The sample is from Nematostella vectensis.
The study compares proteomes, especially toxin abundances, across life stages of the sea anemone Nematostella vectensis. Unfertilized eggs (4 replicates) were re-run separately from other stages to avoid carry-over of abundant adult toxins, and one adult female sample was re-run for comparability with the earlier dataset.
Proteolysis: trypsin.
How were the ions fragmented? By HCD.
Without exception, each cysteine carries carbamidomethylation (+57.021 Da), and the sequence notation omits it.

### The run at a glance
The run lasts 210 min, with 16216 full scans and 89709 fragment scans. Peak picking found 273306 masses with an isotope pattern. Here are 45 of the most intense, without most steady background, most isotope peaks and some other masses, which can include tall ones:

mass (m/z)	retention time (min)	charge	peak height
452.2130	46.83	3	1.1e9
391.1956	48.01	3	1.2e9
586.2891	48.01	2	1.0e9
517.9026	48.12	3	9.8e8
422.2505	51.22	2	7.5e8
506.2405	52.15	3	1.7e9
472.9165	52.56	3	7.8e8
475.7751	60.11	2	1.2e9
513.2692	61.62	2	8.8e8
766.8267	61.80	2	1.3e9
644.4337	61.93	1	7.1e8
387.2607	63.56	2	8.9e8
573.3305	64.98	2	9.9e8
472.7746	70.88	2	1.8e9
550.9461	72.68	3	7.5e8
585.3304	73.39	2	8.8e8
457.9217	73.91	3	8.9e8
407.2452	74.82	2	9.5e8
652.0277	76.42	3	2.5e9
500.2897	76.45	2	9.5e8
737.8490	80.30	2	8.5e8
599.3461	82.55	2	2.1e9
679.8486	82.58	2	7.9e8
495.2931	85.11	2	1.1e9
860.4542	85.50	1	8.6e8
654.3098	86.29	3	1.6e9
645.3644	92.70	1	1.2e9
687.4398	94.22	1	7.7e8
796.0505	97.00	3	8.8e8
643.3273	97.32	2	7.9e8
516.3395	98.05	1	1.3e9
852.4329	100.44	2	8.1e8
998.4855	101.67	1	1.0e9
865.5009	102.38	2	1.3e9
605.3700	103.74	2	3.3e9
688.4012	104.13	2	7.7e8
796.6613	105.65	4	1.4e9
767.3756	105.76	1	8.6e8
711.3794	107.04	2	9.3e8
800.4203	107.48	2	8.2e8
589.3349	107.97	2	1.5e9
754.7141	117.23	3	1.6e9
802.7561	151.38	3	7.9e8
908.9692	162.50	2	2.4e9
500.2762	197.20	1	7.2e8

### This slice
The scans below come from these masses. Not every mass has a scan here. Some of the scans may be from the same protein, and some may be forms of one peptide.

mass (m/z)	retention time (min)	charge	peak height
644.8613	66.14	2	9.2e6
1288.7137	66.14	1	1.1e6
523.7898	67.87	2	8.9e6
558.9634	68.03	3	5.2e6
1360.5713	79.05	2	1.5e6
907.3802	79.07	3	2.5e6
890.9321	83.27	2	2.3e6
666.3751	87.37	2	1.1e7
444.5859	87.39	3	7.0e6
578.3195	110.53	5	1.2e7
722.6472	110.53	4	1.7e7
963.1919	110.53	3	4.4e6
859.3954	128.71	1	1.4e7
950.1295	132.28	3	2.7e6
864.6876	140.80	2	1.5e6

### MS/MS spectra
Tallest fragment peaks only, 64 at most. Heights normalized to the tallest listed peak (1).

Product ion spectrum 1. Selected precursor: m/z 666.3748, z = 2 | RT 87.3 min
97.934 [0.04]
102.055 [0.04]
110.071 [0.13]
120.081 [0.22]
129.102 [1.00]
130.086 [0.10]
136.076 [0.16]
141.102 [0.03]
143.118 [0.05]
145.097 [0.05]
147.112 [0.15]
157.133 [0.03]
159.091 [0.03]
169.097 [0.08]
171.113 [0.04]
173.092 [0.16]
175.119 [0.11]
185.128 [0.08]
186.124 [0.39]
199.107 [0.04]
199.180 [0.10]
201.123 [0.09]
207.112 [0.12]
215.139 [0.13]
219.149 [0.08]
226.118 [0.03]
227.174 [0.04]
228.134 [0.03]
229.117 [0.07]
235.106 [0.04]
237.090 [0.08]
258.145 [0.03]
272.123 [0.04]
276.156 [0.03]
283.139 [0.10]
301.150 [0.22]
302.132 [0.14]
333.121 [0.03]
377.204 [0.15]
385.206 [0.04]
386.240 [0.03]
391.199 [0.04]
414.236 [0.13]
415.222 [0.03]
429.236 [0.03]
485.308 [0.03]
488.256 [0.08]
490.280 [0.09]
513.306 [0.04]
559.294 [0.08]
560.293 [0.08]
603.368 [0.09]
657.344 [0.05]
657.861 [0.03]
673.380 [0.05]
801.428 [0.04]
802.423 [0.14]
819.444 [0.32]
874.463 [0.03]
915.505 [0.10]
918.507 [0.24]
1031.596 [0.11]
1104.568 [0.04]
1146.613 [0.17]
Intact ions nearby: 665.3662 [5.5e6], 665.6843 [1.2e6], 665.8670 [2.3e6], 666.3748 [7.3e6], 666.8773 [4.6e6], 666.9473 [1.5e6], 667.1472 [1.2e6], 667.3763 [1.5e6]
Suggested sequence: GKDLVTDLLTEK
Confidence in the match: 0.99
Source protein: K Homology domain-containing protein (NEMVEDRAFT_v1g244532, A7SDL7)
Fragment assignments: 102.055 = imm E, 129.102 = y1-18, 130.086 = y1-17, 147.112 = y1, 169.097 = b2-17, 186.124 = b2, 199.180 = int(LL-28), 201.123 = int(VT), 215.139 = int(LT), 227.174 = int(LL), 229.117 = int(DL), 258.145 = y2-18, 276.156 = y2, 283.139 = b3-18, 301.150 = b3, 377.204 = y3, 386.240 = a4, 414.236 = b4, 429.236 = int(DLVT), 485.308 = a5, 490.280 = y4, 513.306 = b5, 603.368 = y5, 657.861 = parent-17(2+), 801.428 = y7-18, 802.423 = y7-17, 819.444 = y7, 918.507 = y8, 1031.596 = y9, 1146.613 = y10

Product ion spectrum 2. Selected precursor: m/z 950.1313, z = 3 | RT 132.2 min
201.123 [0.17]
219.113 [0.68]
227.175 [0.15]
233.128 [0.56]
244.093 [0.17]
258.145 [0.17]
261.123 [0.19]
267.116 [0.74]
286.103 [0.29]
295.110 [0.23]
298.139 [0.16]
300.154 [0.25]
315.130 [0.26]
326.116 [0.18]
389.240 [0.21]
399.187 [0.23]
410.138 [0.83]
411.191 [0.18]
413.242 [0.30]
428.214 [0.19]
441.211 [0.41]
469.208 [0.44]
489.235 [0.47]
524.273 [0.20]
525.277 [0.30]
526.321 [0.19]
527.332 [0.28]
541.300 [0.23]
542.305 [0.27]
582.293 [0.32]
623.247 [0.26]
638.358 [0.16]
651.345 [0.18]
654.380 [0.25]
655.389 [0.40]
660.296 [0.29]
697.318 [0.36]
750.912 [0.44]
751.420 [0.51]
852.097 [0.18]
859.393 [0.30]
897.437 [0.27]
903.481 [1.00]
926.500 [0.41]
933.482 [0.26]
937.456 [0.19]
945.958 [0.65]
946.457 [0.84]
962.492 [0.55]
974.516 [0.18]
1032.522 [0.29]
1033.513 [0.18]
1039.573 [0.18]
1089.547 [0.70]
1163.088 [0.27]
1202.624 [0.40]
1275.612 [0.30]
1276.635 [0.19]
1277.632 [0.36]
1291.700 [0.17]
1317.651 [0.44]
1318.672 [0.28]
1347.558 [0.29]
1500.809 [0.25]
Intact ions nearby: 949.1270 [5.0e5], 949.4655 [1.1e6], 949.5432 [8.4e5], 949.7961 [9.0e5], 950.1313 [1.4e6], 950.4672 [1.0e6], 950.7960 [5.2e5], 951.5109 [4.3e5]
Suggested sequence: YMDIDFDFKGDPIGGHIFNYLLEK as its M+1 isotope
Confidence in the match: 0.90
Source protein: Uncharacterized protein (NEMVEDRAFT_v1g91061, A7RRW9)
Fragment assignments: 258.145 = y2-18, 267.116 = a2, 295.110 = b2, 389.240 = y3, 410.138 = b3, 750.912 = y13(2+), 751.420 = y13(2+) 13C, 926.500 = y7, 974.516 = y17(2+), 1039.573 = y8, 1163.088 = y20(2+), 1347.558 = b11, 1500.809 = y13

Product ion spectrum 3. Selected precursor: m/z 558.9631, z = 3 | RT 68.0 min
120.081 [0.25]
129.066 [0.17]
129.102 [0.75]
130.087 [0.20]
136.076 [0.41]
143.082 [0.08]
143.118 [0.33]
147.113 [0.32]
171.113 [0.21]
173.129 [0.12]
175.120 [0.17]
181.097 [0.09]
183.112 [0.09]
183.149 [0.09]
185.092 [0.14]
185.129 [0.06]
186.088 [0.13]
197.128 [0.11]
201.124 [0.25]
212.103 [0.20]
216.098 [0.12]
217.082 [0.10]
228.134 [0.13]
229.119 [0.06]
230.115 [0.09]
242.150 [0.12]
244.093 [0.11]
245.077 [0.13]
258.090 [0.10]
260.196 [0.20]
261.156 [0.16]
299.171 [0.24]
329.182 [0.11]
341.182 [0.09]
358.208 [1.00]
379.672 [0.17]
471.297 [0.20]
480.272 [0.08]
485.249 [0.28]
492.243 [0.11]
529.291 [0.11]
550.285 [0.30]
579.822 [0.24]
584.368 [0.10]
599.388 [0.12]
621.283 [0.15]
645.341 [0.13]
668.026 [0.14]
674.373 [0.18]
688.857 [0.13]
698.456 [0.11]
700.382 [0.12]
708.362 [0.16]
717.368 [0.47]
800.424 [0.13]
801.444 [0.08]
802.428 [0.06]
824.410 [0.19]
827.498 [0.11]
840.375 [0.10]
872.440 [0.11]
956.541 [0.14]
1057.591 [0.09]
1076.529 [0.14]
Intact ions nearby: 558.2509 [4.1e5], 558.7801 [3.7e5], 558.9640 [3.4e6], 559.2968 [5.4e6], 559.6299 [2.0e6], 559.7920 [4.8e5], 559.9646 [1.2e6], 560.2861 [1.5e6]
Suggested sequence: AGLGSMTTEEVKIPNK
Confidence in the match: 0.99
Source protein: K Homology domain-containing protein (NEMVEDRAFT_v1g244532, A7SDL7)
Fragment assignments: 129.066 = b2, 129.102 = y1-18, 130.087 = y1-17, 147.113 = y1, 228.134 = int(GLG), 242.150 = b3, 261.156 = y2, 299.171 = b4, 341.182 = y3-17, 358.208 = y3, 471.297 = y4, 579.822 = y10(2+), 599.388 = y5, 645.341 = y11(2+), 688.857 = y12(2+), 698.456 = y6, 708.362 = y13-18(2+), 717.368 = y13(2+), 802.428 = y15(2+), 827.498 = y7, 956.541 = y8, 1057.591 = y9

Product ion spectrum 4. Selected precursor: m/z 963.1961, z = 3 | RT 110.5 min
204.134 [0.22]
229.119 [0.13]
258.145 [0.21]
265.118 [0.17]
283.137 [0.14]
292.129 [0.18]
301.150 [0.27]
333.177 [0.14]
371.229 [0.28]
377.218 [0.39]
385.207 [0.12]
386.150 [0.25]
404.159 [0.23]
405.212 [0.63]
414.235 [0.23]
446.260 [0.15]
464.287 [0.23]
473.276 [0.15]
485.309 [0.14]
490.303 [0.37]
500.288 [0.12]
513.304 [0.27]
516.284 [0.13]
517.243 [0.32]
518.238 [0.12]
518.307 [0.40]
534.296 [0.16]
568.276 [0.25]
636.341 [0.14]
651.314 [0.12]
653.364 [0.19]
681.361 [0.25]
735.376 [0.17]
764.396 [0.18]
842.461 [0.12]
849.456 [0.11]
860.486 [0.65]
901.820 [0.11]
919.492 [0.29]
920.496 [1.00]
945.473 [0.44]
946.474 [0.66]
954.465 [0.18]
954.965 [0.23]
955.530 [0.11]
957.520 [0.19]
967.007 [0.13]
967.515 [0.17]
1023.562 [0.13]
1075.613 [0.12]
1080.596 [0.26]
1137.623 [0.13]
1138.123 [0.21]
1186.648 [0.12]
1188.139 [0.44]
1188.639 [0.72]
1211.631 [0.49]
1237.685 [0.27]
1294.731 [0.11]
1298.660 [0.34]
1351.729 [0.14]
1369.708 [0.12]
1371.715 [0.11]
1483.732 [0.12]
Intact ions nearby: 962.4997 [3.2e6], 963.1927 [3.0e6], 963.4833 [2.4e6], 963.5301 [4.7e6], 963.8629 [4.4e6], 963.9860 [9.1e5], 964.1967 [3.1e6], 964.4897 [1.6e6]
Compared with scan 1, this peptide measures about 1555.83 Da heavier. Recurring here: that scan's b3, b4 and b5.
Suggested sequence: GKDLVTDLLTEKELEQSKPALDFLGK
Confidence in the match: 0.90
Source protein: K Homology domain-containing protein (NEMVEDRAFT_v1g244532, A7SDL7)
Fragment assignments: 204.134 = y2, 283.137 = b3-18, 301.150 = b3, 371.229 = int(KEL), 414.235 = b4, 464.287 = y4, 485.309 = a5, 513.304 = b5, 842.461 = b8, 860.486 = y8, 957.520 = parent-17(3+), 1023.562 = y18(2+), 1075.613 = y10, 1137.623 = y20(2+), 1138.123 = y20(2+) 13C, 1186.648 = y11-17, 1188.139 = y21(2+), 1188.639 = y21(2+) 13C, 1351.729 = y24(2+)

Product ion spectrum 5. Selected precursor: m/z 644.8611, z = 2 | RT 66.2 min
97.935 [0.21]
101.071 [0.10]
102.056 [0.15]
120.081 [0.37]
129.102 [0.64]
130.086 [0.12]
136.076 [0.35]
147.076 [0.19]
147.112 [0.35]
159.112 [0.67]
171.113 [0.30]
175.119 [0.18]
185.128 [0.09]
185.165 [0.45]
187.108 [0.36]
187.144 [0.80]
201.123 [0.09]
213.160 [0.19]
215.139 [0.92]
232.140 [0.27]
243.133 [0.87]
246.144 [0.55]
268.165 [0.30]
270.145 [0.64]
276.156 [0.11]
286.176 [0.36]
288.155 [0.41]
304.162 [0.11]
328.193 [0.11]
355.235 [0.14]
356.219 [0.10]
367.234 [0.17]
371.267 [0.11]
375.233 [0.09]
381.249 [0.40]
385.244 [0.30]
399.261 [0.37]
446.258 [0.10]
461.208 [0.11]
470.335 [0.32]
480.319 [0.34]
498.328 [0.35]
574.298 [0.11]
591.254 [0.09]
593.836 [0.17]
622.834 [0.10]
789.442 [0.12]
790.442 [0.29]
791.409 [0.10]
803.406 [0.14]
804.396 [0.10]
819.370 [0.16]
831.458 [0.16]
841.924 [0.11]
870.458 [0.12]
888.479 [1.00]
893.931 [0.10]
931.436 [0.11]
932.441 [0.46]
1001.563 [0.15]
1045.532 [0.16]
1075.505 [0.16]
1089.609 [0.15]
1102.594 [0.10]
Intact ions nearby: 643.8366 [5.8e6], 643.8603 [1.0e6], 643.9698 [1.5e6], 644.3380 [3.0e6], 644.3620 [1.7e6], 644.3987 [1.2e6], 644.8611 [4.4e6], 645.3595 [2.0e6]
Suggested sequence: SVTIGGTVQAVEK
Confidence in the match: 0.99
Source protein: K Homology domain-containing protein (NEMVEDRAFT_v1g244532, A7SDL7)
Fragment assignments: 101.071 = imm Q, 102.056 = imm E, 129.102 = y1-18, 130.086 = y1-17, 147.112 = y1, 159.112 = a2, 187.108 = b2, 270.145 = b3-18, 276.156 = y2, 288.155 = b3, 328.193 = y6-18(2+), 446.258 = y4, 831.458 = y8, 888.479 = y9, 1001.563 = y10

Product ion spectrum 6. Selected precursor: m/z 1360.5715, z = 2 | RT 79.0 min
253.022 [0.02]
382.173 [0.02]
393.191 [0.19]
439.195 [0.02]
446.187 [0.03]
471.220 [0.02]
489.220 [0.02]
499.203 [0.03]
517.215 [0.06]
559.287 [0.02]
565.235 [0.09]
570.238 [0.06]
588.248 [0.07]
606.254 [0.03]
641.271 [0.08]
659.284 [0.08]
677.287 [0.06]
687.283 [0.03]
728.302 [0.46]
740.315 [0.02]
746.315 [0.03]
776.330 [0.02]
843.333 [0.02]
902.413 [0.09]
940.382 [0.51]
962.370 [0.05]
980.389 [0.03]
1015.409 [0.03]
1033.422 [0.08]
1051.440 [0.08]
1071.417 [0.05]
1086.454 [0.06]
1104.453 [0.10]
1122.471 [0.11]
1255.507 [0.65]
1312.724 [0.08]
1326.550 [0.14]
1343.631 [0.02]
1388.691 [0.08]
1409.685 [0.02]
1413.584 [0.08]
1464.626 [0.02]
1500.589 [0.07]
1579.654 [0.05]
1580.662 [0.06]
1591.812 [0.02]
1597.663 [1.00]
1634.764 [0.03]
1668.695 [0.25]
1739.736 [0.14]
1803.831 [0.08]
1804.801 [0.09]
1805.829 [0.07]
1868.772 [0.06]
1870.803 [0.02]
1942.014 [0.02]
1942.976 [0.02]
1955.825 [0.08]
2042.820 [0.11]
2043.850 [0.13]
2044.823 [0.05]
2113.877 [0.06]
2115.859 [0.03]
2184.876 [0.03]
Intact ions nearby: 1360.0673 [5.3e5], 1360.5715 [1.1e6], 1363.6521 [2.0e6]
Suggested sequence: MGSASTAASSEAAPSSAPSMPDYGDMSR as its M+1 isotope
Confidence in the match: 0.99
Source protein: K Homology domain-containing protein (NEMVEDRAFT_v1g244532, A7SDL7)
Fragment assignments: 393.191 = y3, 517.215 = b6-18, 565.235 = y5, 588.248 = b7-18, 606.254 = b7, 659.284 = b8-18, 677.287 = b8, 728.302 = y6, 746.315 = b9-18, 843.333 = y7, 940.382 = y8, 962.370 = b11-18, 980.389 = b11, 1033.422 = b12-18, 1051.440 = b12, 1071.417 = y9, 1104.453 = b13-18, 1122.471 = b13, 1255.507 = y11, 1326.550 = y12, 1413.584 = y13, 1464.626 = b17, 1500.589 = y14, 1579.654 = y15-18, 1580.662 = y15-17, 1597.663 = y15, 1668.695 = y16, 1739.736 = y17, 1868.772 = y18, 1955.825 = y19, 2042.820 = y20, 2113.877 = y21, 2184.876 = y22

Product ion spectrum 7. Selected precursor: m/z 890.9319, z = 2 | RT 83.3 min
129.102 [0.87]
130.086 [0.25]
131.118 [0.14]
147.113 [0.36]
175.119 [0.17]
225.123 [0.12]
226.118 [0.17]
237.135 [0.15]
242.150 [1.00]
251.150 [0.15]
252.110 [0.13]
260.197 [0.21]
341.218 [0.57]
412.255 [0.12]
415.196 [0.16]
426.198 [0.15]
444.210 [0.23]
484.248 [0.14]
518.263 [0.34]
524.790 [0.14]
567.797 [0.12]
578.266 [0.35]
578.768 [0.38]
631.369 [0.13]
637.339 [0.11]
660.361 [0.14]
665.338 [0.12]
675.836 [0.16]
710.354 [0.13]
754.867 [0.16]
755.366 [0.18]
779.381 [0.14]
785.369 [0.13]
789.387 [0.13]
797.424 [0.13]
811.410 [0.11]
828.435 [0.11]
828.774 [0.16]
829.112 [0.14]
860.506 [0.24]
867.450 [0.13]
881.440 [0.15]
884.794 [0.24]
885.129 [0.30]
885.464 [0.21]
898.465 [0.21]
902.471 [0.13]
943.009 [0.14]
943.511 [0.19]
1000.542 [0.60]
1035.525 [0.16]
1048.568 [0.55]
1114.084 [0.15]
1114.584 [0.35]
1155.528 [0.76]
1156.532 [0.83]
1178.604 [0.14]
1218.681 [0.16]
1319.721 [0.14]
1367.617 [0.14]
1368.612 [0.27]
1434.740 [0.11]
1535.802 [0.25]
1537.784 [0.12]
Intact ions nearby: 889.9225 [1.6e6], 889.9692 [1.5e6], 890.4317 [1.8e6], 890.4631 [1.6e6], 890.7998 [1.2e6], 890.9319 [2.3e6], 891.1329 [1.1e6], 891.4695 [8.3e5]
Suggested sequence: IQVAPDPPAGMMSPPDR as its M+2 isotope
Confidence in the match: 0.80
Not ruled out: something unlisted (confidence 0.20)
Source protein: K Homology domain-containing protein (NEMVEDRAFT_v1g244532, A7SDL7), if the peptide is right
Fragment assignments: 175.119 = y1, 225.123 = b2-17, 226.118 = int(PAG), 242.150 = b2, 341.218 = b3, 412.255 = b4, 484.248 = y4, 578.266 = y11(2+), 578.768 = y11(2+) 13C, 1155.528 = y11, 1156.532 = y11 13C, 1367.617 = y13, 1368.612 = y13 13C

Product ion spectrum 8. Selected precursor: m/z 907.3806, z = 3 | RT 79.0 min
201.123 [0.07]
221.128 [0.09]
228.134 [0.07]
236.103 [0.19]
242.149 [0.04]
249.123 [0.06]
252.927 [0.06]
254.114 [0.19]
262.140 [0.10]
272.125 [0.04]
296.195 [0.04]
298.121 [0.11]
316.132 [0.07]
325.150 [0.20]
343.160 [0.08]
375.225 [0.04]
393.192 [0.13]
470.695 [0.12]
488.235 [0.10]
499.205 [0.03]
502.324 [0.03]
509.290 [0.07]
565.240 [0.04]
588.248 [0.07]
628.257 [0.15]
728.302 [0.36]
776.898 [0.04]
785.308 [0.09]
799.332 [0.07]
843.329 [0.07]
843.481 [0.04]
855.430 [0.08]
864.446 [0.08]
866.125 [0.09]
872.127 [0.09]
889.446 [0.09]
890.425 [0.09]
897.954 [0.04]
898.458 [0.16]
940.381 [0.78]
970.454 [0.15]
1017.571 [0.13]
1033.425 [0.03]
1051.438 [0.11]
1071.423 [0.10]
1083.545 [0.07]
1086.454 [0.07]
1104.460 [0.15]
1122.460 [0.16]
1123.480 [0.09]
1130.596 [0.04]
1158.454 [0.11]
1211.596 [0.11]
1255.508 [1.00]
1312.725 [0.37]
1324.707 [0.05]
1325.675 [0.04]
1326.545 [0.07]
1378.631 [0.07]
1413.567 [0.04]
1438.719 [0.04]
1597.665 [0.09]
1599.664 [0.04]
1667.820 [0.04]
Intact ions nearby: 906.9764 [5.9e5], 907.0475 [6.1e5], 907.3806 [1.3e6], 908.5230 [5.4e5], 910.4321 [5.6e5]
Suggested sequence: MGSASTAASSEAAPSSAPSMPDYGDMSR as its M+1 isotope
Confidence in the match: 0.90
Source protein: K Homology domain-containing protein (NEMVEDRAFT_v1g244532, A7SDL7)
Fragment assignments: 254.114 = int(EAA-18), 272.125 = int(EAA), 298.121 = int(PSM-18), 316.132 = int(PSM), 343.160 = int(APSS), 393.192 = y3, 470.695 = y8(2+), 565.240 = y5, 588.248 = b7-18, 628.257 = y11(2+), 728.302 = y6, 799.332 = y15(2+), 843.329 = y7, 940.381 = y8, 1033.425 = b12-18, 1051.438 = b12, 1071.423 = y9, 1104.460 = b13-18, 1158.454 = y10, 1255.508 = y11, 1326.545 = y12, 1413.567 = y13, 1597.665 = y15

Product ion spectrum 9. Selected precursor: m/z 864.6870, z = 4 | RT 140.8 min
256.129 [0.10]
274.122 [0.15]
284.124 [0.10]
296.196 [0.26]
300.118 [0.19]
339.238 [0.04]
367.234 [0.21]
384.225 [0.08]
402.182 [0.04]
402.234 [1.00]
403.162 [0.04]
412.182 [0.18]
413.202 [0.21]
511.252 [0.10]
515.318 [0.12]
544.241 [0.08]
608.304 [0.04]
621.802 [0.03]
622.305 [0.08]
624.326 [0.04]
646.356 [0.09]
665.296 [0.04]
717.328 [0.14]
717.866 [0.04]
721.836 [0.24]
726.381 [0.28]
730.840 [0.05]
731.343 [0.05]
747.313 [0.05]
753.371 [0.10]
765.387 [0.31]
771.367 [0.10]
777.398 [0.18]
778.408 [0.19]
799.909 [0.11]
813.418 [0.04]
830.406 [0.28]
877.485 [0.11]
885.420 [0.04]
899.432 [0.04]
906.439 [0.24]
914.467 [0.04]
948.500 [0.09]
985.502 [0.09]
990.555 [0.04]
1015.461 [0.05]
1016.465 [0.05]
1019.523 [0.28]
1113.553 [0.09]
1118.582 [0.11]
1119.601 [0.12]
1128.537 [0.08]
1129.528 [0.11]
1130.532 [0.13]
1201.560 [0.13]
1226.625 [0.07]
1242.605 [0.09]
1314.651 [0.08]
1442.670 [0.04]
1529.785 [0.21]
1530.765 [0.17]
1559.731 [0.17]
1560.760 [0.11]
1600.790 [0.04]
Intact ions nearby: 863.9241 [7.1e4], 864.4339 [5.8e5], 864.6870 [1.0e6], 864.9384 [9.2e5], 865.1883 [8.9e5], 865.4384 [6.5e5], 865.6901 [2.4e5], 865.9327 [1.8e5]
Suggested sequence: ICEEGKIPDSLMSVPVVAPGEQVIEMMIPASK as its M+1 isotope
Confidence in the match: 0.99
Source protein: K Homology domain-containing protein (NEMVEDRAFT_v1g244532, A7SDL7)
Fragment assignments: 256.129 = int(PAS), 274.122 = b2, 284.124 = int(PGE), 296.196 = int(VPV), 300.118 = int(PDS), 339.238 = int(KIP), 367.234 = int(PVVA), 384.225 = y4-18, 402.234 = y4, 403.162 = b3, 412.182 = int(PGEQ), 413.202 = int(IPDS), 511.252 = int(PGEQV), 515.318 = y5, 544.241 = int(PDSLM), 621.802 = b11(2+), 622.305 = b11(2+) 13C, 646.356 = y6, 717.328 = b6, 721.836 = b13-18(2+), 730.840 = b13(2+), 731.343 = b13(2+) 13C, 765.387 = y14(2+), 771.367 = b14-18(2+), 777.398 = y7, 778.408 = y7 13C, 830.406 = b7, 906.439 = y8, 948.500 = y18(2+), 1019.523 = y9, 1118.582 = y10, 1129.528 = b10, 1130.532 = b10 13C, 1242.605 = b11, 1442.670 = b13-18, 1529.785 = y14, 1559.731 = b14, 1600.790 = y15

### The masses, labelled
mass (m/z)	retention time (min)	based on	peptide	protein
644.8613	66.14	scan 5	SVTIGGTVQAVEK	K Homology domain-containing protein (A7SDL7)
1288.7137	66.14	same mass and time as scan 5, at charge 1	SVTIGGTVQAVEK	K Homology domain-containing protein (A7SDL7)
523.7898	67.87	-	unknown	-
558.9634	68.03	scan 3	AGLGSMTTEEVKIPNK	K Homology domain-containing protein (A7SDL7)
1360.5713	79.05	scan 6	MGSASTAASSEAAPSSAPSMPDYGDMSR as its M+1 isotope	K Homology domain-containing protein (A7SDL7)
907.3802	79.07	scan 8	MGSASTAASSEAAPSSAPSMPDYGDMSR as its M+1 isotope	K Homology domain-containing protein (A7SDL7)
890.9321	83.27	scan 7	IQVAPDPPAGMMSPPDR as its M+2 isotope (uncertain)	K Homology domain-containing protein (A7SDL7), if the peptide is right
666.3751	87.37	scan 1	GKDLVTDLLTEK	K Homology domain-containing protein (A7SDL7)
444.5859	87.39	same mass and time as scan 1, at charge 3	GKDLVTDLLTEK	K Homology domain-containing protein (A7SDL7)
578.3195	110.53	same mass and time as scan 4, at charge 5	GKDLVTDLLTEKELEQSKPALDFLGK	K Homology domain-containing protein (A7SDL7)
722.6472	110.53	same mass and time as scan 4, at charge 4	GKDLVTDLLTEKELEQSKPALDFLGK	K Homology domain-containing protein (A7SDL7)
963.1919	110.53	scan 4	GKDLVTDLLTEKELEQSKPALDFLGK	K Homology domain-containing protein (A7SDL7)
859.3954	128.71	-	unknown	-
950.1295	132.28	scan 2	YMDIDFDFKGDPIGGHIFNYLLEK as its M+1 isotope	Uncharacterized protein (A7RRW9)
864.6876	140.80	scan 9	ICEEGKIPDSLMSVPVVAPGEQVIEMMIPASK as its M+1 isotope	K Homology domain-containing protein (A7SDL7)

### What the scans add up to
- Scans 1, 3, 4, 5, 6, 8 and 9: 6 peptides of K Homology domain-containing protein (NEMVEDRAFT_v1g244532, A7SDL7). These scans cover residues 38-65, 151-166, 207-219, 227-258 and 309-334 of its 688 residues. Scan 7 may belong here too.